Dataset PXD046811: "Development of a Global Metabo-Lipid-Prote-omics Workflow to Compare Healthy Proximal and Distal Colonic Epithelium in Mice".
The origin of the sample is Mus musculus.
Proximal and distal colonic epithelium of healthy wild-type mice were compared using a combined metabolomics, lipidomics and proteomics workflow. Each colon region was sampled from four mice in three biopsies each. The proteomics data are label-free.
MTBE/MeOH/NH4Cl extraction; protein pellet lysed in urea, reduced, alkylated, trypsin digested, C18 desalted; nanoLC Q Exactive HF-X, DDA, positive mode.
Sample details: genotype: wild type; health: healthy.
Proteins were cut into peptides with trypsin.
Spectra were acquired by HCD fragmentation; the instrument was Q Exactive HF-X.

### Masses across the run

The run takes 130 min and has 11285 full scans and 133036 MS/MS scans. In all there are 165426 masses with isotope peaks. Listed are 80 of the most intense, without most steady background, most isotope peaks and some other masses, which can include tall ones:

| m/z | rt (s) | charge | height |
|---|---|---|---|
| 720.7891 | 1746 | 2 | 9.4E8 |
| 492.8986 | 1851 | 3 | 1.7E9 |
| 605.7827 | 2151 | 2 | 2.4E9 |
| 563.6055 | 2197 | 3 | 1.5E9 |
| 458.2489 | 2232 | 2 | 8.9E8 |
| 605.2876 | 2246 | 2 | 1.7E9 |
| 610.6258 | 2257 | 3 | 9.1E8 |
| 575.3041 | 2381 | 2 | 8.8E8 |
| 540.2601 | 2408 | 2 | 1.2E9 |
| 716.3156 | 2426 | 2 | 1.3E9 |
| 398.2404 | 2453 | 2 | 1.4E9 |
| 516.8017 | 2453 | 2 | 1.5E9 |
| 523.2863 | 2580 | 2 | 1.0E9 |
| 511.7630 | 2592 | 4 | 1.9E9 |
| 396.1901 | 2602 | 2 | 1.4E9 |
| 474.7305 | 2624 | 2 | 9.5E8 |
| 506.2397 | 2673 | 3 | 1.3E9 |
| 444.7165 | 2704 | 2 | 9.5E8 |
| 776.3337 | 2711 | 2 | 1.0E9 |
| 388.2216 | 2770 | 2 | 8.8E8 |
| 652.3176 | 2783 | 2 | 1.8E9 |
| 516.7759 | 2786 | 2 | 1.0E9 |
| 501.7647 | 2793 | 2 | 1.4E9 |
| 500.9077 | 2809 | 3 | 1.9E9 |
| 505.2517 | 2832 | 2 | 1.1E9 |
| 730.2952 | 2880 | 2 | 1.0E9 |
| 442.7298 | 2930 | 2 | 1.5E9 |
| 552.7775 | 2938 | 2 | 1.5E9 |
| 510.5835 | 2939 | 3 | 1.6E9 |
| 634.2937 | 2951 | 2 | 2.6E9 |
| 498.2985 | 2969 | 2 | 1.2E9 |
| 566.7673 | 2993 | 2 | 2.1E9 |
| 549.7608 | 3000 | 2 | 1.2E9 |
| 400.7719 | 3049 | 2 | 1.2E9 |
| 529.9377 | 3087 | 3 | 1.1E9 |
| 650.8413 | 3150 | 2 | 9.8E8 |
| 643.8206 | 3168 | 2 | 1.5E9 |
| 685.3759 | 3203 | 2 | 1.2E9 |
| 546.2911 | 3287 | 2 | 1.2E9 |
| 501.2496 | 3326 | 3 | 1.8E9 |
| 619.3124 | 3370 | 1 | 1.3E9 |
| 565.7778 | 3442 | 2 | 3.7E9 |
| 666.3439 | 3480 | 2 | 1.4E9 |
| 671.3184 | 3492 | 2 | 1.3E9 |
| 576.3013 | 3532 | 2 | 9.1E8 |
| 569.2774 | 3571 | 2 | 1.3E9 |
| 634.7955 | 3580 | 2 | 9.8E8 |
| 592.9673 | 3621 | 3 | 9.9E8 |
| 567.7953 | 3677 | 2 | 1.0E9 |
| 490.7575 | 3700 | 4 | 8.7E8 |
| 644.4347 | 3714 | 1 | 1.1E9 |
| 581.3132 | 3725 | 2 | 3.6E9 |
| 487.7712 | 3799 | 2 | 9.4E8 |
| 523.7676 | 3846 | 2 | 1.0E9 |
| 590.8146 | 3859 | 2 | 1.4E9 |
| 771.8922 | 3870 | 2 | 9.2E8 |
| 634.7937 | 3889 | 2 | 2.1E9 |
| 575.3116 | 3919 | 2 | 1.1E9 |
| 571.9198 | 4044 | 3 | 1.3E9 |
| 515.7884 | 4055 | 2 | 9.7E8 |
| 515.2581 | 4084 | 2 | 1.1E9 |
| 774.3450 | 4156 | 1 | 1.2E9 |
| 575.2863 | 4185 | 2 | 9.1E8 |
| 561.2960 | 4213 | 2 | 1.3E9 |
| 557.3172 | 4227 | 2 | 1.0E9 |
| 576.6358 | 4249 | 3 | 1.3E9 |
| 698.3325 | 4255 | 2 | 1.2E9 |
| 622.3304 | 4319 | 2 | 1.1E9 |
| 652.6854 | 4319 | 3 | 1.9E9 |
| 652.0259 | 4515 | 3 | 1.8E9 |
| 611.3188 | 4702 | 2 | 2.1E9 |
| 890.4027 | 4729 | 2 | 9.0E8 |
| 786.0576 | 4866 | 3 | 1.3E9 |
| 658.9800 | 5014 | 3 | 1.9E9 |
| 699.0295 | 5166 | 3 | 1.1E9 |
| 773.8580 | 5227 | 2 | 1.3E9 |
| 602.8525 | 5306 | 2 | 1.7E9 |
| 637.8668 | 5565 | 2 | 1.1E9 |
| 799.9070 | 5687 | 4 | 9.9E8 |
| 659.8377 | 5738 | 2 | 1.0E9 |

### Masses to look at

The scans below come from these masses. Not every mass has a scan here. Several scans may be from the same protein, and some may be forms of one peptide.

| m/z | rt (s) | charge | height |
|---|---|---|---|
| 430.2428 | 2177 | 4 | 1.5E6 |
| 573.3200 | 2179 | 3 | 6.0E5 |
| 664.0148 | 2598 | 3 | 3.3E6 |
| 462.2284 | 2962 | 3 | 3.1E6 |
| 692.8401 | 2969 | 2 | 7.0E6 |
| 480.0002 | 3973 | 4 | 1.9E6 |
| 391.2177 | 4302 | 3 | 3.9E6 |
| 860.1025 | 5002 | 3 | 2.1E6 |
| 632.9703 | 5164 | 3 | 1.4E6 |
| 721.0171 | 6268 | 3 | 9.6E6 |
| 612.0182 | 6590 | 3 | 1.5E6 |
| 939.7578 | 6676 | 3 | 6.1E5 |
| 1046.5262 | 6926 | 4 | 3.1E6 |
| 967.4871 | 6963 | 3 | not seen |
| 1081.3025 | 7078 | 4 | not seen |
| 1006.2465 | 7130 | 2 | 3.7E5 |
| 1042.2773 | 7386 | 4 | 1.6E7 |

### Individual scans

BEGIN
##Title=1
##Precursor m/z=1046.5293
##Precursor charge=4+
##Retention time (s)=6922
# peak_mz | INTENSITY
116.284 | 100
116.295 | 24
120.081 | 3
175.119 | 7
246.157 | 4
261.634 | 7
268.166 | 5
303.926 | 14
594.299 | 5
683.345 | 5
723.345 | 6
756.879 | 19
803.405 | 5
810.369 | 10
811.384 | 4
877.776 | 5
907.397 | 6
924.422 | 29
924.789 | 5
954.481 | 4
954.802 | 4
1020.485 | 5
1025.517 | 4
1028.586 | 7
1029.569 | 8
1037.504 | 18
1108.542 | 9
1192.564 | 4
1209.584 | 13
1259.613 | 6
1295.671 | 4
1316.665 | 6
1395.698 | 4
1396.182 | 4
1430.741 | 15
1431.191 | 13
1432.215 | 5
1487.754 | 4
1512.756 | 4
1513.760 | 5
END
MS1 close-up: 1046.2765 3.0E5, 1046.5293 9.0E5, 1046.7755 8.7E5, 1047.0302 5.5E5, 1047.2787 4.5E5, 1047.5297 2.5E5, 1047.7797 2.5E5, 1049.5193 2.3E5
Annotated peaks: 120.08 [immonium F], 175.12 [y1], 246.16 [y2], 594.30 [y5], 683.35 [b13(2+)], 723.35 [y6], 756.88 [b14(2+)], 810.37 [y7], 877.78 [b24(3+)], 907.40 [y8-NH3], 924.42 [y8], 1020.49 [y9-NH3], 1025.52 [b29(3+)], 1037.50 [y9], 1108.54 [y10], 1192.56 [y11-NH3], 1209.58 [y11], 1259.61 [b23(2+)], 1512.76 [b14], 1513.76 [b14 13C]
Leading candidate: AALPSHVVTM[+15.9949]LDNFPTNLHPMSQLSAAITALNSESNFAR with an M+1 precursor
Assignment confidence: 0.60
Other candidates: AALPSHVVTM[+15.9949]LDNFPTN[+0.9840]LHPMSQLSAAITALNSESNFAR - 0.15
From: Citrate synthase, mitochondrial (Cs, Q9CZU6), if the peptide is right

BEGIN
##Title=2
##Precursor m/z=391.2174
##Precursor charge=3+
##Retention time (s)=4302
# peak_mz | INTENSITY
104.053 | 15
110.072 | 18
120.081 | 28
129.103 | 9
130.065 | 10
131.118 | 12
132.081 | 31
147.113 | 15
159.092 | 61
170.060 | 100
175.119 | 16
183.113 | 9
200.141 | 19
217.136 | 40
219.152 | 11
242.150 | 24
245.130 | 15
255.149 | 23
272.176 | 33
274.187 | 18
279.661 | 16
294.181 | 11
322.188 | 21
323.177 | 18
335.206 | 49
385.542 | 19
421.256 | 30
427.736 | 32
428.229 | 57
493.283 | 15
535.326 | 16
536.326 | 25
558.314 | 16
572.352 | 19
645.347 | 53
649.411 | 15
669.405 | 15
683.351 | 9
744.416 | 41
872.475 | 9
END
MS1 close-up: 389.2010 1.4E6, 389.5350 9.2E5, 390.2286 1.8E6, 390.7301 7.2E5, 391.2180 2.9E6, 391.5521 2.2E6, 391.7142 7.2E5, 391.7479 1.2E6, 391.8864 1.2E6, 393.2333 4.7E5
Annotated peaks: 110.07 [immonium H], 120.08 [immonium F], 159.09 [immonium W], 175.12 [y1], 242.15 [int IQ], 272.18 [a2], 279.66 [y4(2+)], 322.19 [y2], 323.18 [y5(2+)], 385.54 [precursor-NH3(3+)], 421.26 [y3], 427.74 [y7-H2O(2+)], 428.23 [b3], 493.28 [y8(2+)], 558.31 [y4], 645.35 [y5], 744.42 [y6], 872.48 [y7]
Leading candidate: WIQVSHVFR
Assignment confidence: 0.99
From: F-box only protein 50 (Nccrp1, G3X9C2)

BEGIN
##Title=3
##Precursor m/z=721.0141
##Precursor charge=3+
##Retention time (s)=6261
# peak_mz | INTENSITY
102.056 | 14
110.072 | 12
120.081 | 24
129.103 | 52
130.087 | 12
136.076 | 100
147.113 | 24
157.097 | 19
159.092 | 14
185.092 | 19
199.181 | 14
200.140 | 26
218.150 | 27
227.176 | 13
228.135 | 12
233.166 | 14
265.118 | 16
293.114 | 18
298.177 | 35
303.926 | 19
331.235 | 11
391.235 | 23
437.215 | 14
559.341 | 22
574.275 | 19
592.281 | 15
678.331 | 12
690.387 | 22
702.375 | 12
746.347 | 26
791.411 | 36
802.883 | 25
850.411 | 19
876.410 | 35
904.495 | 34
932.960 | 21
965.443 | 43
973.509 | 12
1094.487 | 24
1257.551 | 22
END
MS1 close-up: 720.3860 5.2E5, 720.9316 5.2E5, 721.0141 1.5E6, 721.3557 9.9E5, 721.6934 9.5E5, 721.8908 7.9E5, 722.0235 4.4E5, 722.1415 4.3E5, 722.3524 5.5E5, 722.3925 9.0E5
Annotated peaks: 102.06 [immonium E], 129.10 [y1-H2O], 130.09 [y1-NH3], 136.08 [immonium Y], 147.11 [y1], 159.09 [immonium W], 199.18 [int LI-CO], 200.14 [b2], 218.15 [y2], 227.18 [int LI], 265.12 [int YE-CO], 293.11 [int YE], 331.24 [y3], 559.34 [y5], 592.28 [int YWEL], 678.33 [b5], 690.39 [y6], 791.41 [b6], 850.41 [y7], 904.50 [b7], 965.44 [y8], 1094.49 [y9], 1257.55 [y10]
Leading candidate: AKYWELIYEDC[+57.0215]MDLIAK
Assignment confidence: 0.99
From: Citrate synthase, mitochondrial (Cs, Q9CZU6)

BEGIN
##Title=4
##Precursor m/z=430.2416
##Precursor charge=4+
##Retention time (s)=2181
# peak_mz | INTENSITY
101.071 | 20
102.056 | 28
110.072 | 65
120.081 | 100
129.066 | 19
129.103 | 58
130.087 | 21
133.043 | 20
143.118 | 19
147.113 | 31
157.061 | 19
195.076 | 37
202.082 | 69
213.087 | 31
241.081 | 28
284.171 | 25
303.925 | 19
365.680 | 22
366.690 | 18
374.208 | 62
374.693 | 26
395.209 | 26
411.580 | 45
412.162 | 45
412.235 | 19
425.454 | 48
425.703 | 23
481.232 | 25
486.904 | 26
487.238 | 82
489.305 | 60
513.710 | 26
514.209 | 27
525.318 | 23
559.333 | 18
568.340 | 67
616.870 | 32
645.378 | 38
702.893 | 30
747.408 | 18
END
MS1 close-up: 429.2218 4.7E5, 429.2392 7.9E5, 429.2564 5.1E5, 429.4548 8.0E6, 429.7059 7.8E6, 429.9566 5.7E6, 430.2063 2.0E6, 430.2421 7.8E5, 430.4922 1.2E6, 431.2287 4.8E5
Annotated peaks: 129.10 [y1-H2O], 130.09 [y1-NH3], 147.11 [y1], 202.08 [b2], 411.58 [y11(3+)], 489.31 [y8(2+)], 559.33 [y10-H2O(2+)], 568.34 [y10(2+)], 616.87 [y11(2+)], 645.38 [y12(2+)]
Leading candidate: SNINGPGTPRPLNRPK
Assignment confidence: 0.90
From: Serine/threonine-protein phosphatase 4 regulatory subunit 2 (Ppp4r2, Q0VGB7)

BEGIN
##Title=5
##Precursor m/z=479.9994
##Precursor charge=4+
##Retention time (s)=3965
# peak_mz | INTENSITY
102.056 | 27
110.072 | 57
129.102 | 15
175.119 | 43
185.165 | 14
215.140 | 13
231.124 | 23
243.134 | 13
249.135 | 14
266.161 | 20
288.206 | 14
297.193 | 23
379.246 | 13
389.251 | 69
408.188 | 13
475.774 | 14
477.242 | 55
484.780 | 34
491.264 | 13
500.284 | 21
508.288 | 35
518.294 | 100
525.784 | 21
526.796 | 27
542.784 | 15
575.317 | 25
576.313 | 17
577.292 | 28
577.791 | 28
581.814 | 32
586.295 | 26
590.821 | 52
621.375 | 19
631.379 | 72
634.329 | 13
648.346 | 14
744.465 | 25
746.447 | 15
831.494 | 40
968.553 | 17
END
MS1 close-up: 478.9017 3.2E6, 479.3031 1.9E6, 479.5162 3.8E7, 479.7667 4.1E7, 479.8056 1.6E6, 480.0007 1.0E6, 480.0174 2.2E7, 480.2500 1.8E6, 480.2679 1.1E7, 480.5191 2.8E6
Annotated peaks: 102.06 [immonium E], 110.07 [immonium H], 175.12 [y1], 288.21 [y2], 389.25 [y3], 500.28 [y4-H2O], 518.29 [y4], 576.31 [b5], 631.38 [y5]
Leading candidate: VKNAYEESLDHLETLR
Assignment confidence: 0.90
From: Myosin-8 (Myh8, P13542)

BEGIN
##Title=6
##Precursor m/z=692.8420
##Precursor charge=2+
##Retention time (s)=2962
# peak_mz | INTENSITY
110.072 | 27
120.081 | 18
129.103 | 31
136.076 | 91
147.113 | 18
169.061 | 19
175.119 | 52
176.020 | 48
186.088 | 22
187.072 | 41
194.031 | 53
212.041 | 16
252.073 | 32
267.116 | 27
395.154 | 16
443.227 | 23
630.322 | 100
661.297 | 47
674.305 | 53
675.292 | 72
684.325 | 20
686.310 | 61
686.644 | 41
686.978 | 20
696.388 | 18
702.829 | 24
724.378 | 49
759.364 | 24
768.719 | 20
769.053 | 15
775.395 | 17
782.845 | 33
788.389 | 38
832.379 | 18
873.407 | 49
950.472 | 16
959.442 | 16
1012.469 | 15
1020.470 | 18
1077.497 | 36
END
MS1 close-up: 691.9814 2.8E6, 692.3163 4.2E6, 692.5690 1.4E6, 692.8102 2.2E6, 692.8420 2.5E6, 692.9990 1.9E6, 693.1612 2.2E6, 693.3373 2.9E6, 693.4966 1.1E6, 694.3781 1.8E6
Annotated peaks: 120.08 [immonium F], 129.10 [y1-H2O], 136.08 [immonium Y], 147.11 [y1], 661.30 [y5], 684.33 [precursor-NH3(2+)], 724.38 [b6], 950.47 [b8]
Leading candidate: FRGYSIPEC[+57.0215]QK
Assignment confidence: 0.90
From: Citrate synthase, mitochondrial (Cs, Q9CZU6)

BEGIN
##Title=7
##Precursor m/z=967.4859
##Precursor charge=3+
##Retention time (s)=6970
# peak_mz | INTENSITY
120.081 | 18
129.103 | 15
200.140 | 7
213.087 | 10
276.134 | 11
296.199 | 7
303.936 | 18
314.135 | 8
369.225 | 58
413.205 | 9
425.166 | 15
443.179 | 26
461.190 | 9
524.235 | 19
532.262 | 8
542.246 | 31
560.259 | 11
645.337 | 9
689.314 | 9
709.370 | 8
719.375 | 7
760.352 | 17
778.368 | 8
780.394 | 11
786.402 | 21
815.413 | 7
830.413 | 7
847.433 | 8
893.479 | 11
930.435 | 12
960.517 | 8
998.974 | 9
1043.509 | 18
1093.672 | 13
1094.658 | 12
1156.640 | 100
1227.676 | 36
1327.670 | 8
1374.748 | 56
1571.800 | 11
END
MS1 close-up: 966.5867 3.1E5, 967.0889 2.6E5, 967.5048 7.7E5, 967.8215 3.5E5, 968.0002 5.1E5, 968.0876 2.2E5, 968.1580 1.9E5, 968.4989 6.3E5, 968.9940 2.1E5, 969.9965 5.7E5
Annotated peaks: 129.10 [y1-H2O], 200.14 [b2], 532.26 [b4-NH3], 645.34 [y6], 786.40 [y14-H2O(2+)], 998.97 [y17(2+)], 1571.80 [y14-H2O]
Leading candidate: AKYWELIYEDC[+57.0215]MDLIAKLPC[+57.0215]VAAK
Assignment confidence: 0.60
From: Citrate synthase, mitochondrial (Cs, Q9CZU6), if the peptide is right
Probable second peptide in the scan: ETETVFAPVIQAGMEALK, charge 2, m/z 967.50; its peaks: 461.19 [b4], 560.26 [b5], 719.38 [y7], 847.43 [y8], 960.52 [y9], 1156.64 [y11], 1227.68 [y12], 1374.75 [y13]

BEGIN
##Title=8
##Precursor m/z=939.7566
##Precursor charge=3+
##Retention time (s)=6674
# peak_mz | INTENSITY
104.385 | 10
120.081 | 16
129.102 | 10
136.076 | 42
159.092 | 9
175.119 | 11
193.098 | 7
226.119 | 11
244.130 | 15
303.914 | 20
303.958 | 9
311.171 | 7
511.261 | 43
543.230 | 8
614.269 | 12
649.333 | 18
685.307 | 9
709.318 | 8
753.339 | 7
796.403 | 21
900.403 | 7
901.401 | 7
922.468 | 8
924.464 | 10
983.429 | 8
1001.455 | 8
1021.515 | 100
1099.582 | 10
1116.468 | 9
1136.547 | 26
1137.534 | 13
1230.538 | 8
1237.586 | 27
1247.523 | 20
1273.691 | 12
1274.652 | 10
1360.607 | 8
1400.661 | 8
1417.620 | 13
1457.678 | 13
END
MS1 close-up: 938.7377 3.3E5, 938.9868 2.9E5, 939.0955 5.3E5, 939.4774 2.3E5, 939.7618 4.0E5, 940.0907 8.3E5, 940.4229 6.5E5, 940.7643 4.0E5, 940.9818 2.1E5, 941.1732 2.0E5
Annotated peaks: 120.08 [immonium F], 136.08 [immonium Y], 159.09 [immonium W], 175.12 [y1], 226.12 [int PQ], 511.26 [y8(2+)], 649.33 [y5], 709.32 [b12(2+)], 753.34 [b6], 796.40 [y6], 900.40 [b7], 901.40 [b7 13C], 924.46 [y7], 983.43 [b8-H2O], 1001.46 [b8], 1021.52 [y8], 1116.47 [b9], 1136.55 [y9], 1237.59 [y10], 1247.52 [b10], 1360.61 [b11], 1400.66 [y11], 1417.62 [b12], 1457.68 [y12]
Leading candidate: LDWSHNFTN[+0.9840]MLGYTDPQFTELMR
Assignment confidence: 0.98
From: Citrate synthase, mitochondrial (Cs, Q9CZU6)

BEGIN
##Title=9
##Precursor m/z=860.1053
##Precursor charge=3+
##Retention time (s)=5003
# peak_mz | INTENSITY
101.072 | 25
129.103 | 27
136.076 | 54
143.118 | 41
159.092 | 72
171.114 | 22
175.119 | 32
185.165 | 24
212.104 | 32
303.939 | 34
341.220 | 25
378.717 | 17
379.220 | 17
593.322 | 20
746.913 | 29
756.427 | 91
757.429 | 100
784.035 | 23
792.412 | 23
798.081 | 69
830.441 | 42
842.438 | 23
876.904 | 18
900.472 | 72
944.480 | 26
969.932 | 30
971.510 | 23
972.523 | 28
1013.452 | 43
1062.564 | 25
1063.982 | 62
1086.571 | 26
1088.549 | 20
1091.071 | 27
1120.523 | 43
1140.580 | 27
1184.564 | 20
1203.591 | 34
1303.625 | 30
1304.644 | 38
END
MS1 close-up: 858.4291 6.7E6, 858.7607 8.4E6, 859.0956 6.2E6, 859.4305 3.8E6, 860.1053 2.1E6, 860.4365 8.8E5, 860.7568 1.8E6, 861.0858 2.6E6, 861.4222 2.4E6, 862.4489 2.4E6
Annotated peaks: 175.12 [y1], 798.08 [y22(3+)], 830.44 [y7], 900.47 [y16(2+)], 944.48 [y8], 1062.56 [y19(2+)], 1091.07 [y20(2+)]
Leading candidate: DAPNGPNLPMATVDIKNPEITTNR
Assignment confidence: 0.90
From: Actin nucleation-promoting factor WASL (Wasl, Q91YD9)

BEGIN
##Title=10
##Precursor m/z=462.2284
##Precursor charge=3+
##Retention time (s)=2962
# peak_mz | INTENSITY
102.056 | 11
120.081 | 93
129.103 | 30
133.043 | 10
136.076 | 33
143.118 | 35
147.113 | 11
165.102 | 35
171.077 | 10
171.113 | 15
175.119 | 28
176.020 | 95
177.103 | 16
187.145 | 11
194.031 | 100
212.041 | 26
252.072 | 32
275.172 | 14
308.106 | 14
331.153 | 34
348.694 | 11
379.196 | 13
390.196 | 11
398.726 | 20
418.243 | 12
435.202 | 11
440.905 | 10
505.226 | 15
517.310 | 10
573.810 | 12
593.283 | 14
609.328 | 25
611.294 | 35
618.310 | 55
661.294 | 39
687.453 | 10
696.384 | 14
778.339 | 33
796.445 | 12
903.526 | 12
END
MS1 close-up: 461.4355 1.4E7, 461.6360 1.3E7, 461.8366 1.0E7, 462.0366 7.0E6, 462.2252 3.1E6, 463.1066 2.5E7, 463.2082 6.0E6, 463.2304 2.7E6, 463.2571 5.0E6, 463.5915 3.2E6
Annotated peaks: 102.06 [immonium E], 120.08 [immonium F], 129.10 [y1-H2O], 133.04 [immonium C(cam)], 136.08 [immonium Y], 147.11 [y1], 275.17 [y2], 331.15 [y5(2+)], 435.20 [y3], 593.28 [b5-H2O], 611.29 [b5], 661.29 [y5]
Leading candidate: FRGYSIPEC[+57.0215]QK
Assignment confidence: 0.99
From: Citrate synthase, mitochondrial (Cs, Q9CZU6)

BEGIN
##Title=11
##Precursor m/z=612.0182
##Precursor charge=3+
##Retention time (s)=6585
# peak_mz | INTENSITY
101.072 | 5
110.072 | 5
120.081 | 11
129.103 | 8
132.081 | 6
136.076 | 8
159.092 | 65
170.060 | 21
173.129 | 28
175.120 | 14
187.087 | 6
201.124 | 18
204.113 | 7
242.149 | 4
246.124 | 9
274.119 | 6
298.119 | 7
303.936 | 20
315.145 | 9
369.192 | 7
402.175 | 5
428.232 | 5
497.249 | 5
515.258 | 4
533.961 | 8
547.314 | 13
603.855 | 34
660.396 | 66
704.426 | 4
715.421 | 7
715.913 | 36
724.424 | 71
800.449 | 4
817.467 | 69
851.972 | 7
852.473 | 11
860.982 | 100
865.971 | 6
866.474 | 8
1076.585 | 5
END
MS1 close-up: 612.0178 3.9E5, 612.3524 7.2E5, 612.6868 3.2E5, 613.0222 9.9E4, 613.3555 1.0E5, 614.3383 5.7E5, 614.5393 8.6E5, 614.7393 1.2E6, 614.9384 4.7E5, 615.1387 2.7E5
Annotated peaks: 101.07 [immonium Q], 120.08 [immonium F], 136.08 [immonium Y], 159.09 [immonium W], 173.13 [a2], 175.12 [y1], 201.12 [b2], 242.15 [int QL], 246.12 [int SW-CO], 274.12 [int SW], 315.15 [int WQ], 369.19 [b3-H2O], 402.18 [int SWQ], 428.23 [int WQL], 497.25 [b4-H2O], 515.26 [b4], 547.31 [y8(2+)], 603.86 [y9(2+)], 660.40 [y10(2+)], 704.43 [y5], 715.42 [y11-H2O(2+)], 715.91 [y11-NH3(2+)], 724.42 [y11(2+)], 817.47 [y12(2+)], 851.97 [y13-H2O(2+)], 852.47 [y13-NH3(2+)], 860.98 [y13(2+)], 1076.59 [y8-NH3]
Leading candidate: ISWQLLFLERPLYR
Assignment confidence: 0.99
From: F-box only protein 50 (Nccrp1, G3X9C2)

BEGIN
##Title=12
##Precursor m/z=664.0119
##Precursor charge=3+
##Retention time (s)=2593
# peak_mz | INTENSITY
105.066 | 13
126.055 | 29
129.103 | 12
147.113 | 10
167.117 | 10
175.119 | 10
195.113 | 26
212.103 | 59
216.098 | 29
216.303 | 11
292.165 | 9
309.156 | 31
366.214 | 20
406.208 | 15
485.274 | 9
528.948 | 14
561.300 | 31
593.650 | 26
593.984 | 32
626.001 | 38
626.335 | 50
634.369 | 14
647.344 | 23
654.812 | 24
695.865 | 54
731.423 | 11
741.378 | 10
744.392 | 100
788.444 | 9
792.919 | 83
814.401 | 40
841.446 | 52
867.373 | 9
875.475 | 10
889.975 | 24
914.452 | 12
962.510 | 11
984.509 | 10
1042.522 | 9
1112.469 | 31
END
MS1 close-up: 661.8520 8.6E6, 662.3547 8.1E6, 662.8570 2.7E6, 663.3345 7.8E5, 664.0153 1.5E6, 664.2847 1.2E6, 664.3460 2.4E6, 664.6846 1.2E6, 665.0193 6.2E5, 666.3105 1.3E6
Annotated peaks: 167.12 [int PP-CO], 175.12 [y1], 195.11 [int PP], 212.10 [b3], 292.17 [int PPP], 309.16 [b4], 366.21 [y7(2+)], 406.21 [b5], 593.65 [y18(3+)], 593.98 [y18(3+) 13C], 626.00 [y19(3+)], 626.34 [y19(3+) 13C], 634.37 [y6], 647.34 [y13(2+)], 695.87 [y14(2+)], 731.42 [y7], 744.39 [y15(2+)], 788.44 [y8], 792.92 [y16(2+)], 841.45 [y17(2+)], 875.48 [y9], 889.98 [y18(2+)], 962.51 [y10]
Leading candidate: GGPPPPPPPPHSSGPPPPPAR
Assignment confidence: 0.90
From: Actin nucleation-promoting factor WASL (Wasl, Q91YD9)

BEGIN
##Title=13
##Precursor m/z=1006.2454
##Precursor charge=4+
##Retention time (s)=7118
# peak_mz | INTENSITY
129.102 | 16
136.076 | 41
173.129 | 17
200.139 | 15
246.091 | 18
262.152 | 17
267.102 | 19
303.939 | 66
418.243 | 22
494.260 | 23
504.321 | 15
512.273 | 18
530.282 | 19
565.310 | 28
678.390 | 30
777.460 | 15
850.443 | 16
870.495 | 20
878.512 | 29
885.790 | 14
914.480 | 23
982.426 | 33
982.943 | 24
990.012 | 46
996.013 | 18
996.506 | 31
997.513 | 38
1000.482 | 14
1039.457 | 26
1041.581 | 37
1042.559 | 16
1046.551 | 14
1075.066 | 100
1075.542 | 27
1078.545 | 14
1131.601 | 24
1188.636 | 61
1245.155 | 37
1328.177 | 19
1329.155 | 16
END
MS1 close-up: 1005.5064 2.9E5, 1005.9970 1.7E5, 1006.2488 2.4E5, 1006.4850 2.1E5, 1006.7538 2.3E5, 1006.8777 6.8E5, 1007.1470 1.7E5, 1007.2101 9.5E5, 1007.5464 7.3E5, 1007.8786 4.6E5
Annotated peaks: 136.08 [immonium Y], 200.14 [b2], 262.15 [y2], 418.24 [y4], 565.31 [y5], 678.39 [y6], 777.46 [y7], 850.44 [b16(2+)], 878.51 [y8], 914.48 [b17(2+)], 996.01 [b18(2+)], 1000.48 [y26(3+)], 1041.58 [y9], 1075.54 [b10-H2O]
Leading candidate: AKNPWPNVDAHSGVLLQYYGMTEMNYYTVLFGVSR with an M+1 precursor
Assignment confidence: 0.85
From: Citrate synthase, mitochondrial (Cs, Q9CZU6)

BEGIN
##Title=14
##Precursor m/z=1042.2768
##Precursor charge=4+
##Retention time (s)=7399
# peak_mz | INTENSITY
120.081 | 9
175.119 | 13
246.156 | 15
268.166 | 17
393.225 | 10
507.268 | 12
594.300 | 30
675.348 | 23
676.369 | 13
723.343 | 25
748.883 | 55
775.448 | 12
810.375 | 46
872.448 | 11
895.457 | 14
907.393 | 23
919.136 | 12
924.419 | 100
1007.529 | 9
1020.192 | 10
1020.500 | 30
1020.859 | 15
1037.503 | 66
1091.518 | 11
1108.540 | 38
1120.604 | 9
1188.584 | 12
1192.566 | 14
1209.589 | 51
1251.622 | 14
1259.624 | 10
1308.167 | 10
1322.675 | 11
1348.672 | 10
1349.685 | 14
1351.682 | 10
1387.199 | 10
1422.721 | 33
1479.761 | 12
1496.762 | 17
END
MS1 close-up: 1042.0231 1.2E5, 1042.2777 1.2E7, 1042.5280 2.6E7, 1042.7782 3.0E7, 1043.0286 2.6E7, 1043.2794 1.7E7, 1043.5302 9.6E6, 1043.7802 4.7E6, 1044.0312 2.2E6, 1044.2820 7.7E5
Annotated peaks: 120.08 [immonium F], 175.12 [y1], 246.16 [y2], 393.23 [y3], 507.27 [y4], 594.30 [y5], 675.35 [b13(2+)], 723.34 [y6], 748.88 [b14(2+)], 775.45 [b8], 810.38 [y7], 872.45 [b24(3+)], 907.39 [y8-NH3], 924.42 [y8], 1007.53 [b10], 1020.19 [b29(3+)], 1037.50 [y9], 1091.52 [y10-NH3], 1108.54 [y10], 1192.57 [y11-NH3], 1209.59 [y11], 1251.62 [b23(2+)], 1308.17 [b24(2+)], 1322.68 [y12], 1349.69 [b13], 1351.68 [b25(2+)], 1387.20 [b26(2+)], 1422.72 [b27(2+)], 1496.76 [b14]
Leading candidate: AALPSHVVTMLDNFPTNLHPMSQLSAAITALNSESNFAR
Assignment confidence: 0.99
From: Citrate synthase, mitochondrial (Cs, Q9CZU6)

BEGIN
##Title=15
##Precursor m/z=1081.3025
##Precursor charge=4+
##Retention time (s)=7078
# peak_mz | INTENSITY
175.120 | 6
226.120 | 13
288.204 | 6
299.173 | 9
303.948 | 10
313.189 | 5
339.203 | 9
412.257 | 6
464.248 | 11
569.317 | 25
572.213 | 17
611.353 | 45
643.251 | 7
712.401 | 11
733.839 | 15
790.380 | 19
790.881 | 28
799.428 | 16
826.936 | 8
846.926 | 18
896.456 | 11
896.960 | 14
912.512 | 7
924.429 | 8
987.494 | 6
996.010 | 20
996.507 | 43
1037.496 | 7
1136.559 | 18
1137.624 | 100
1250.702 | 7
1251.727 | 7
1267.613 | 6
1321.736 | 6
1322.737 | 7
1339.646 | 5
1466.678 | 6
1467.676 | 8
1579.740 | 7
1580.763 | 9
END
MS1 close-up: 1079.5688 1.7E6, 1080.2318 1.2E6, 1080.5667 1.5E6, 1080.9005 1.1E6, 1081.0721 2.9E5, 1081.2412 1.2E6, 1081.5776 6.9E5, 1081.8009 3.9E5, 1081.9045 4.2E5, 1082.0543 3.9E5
Compared with scan 14, the neutral mass is about 156.10 Da heavier. The peaks in common include that scan's y1, y8 and y9. Moved by the same mass, divided by the ion's charge: scan 14's b14(2+) to 826.94 (b15(2+) here).
Annotated peaks: 175.12 [y1], 826.94 [b15(2+)], 896.96 [y17(2+)], 924.43 [y8], 1037.50 [y9]
Leading candidate: RAALPSHVVTMLDNFPTNLHPMSQLSAAITALNSESNFAR
Assignment confidence: 0.60
From: Citrate synthase, mitochondrial (Cs, Q9CZU6), if the peptide is right

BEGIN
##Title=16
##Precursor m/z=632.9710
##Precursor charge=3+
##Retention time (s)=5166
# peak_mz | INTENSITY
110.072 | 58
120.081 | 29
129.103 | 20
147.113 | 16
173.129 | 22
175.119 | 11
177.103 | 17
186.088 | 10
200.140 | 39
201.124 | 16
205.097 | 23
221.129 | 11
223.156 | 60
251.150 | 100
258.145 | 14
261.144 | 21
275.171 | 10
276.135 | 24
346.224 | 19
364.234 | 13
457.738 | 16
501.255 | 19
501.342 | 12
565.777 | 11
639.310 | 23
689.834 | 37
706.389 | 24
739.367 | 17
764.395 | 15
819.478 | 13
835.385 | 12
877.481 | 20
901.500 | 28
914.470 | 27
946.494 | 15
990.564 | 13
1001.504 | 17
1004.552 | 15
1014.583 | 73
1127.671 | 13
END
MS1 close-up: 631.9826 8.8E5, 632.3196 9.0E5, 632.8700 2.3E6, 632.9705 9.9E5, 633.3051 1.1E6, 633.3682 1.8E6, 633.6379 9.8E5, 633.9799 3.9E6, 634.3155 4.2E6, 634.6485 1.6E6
Annotated peaks: 120.08 [immonium F], 175.12 [y1], 200.14 [a2], 835.39 [y14(2+)], 946.49 [y8]
Leading candidate: NLFDMC[+57.0215]GISEAQLKDR
Assignment confidence: 0.60
From: Actin nucleation-promoting factor WASL (Wasl, Q91YD9), if the peptide is right
Probable second peptide in the scan: HLLGVEDLLQK, charge 2, m/z 632.87; its peaks: 147.11 [y1], 251.15 [b2], 275.17 [y2], 364.23 [b3], 501.34 [y4], 764.40 [b7], 877.48 [b8], 901.50 [y8], 990.56 [b9], 1014.58 [y9], 1127.67 [y10]

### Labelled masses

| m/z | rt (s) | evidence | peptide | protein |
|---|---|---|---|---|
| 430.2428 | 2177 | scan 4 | SNINGPGTPRPLNRPK | Ppp4r2 |
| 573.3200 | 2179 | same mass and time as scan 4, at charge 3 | SNINGPGTPRPLNRPK | Ppp4r2 |
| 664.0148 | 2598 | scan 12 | GGPPPPPPPPHSSGPPPPPAR | Wasl |
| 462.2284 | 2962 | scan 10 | FRGYSIPEC[+57.0215]QK | Cs |
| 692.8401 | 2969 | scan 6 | FRGYSIPEC[+57.0215]QK | Cs |
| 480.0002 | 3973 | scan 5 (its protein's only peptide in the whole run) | VKNAYEESLDHLETLR | Myh8 (rests on one peptide) |
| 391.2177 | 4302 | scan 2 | WIQVSHVFR | Nccrp1 |
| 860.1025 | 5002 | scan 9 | DAPNGPNLPMATVDIKNPEITTNR | Wasl |
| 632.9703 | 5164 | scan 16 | NLFDMC[+57.0215]GISEAQLKDR (uncertain) | Wasl, if the peptide is right |
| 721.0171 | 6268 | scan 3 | AKYWELIYEDC[+57.0215]MDLIAK | Cs |
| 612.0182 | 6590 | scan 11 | ISWQLLFLERPLYR | Nccrp1 |
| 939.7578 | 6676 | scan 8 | LDWSHNFTN[+0.9840]MLGYTDPQFTELMR | Cs |
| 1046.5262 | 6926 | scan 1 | AALPSHVVTM[+15.9949]LDNFPTNLHPMSQLSAAITALNSESNFAR with an M+1 precursor (uncertain) | Cs, if the peptide is right |
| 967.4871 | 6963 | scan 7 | AKYWELIYEDC[+57.0215]MDLIAKLPC[+57.0215]VAAK (uncertain) | Cs, if the peptide is right |
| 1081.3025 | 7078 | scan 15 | RAALPSHVVTMLDNFPTNLHPMSQLSAAITALNSESNFAR (uncertain) | Cs, if the peptide is right |
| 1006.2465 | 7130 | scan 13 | AKNPWPNVDAHSGVLLQYYGMTEMNYYTVLFGVSR with an M+1 precursor | Cs |
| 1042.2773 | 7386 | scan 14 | AALPSHVVTMLDNFPTNLHPMSQLSAAITALNSESNFAR | Cs |

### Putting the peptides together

- Scans 2 and 11: 2 peptides of F-box only protein 50 (Nccrp1, G3X9C2). These scans cover residues 81-94 and 218-226 of its 266 residues.
- Scans 3, 6, 8, 10, 13 and 14: 5 peptides of Citrate synthase, mitochondrial (Cs, Q9CZU6). These scans cover residues 93-103, 145-183, 192-208, 234-256 and 394-428 of its 464 residues. Scans 1, 7 and 15 may belong here too.
- Scans 9 and 12: 2 peptides of Actin nucleation-promoting factor WASL (Wasl, Q91YD9). These scans cover residues 147-170 and 282-302 of its 501 residues. Scan 16 may belong here too.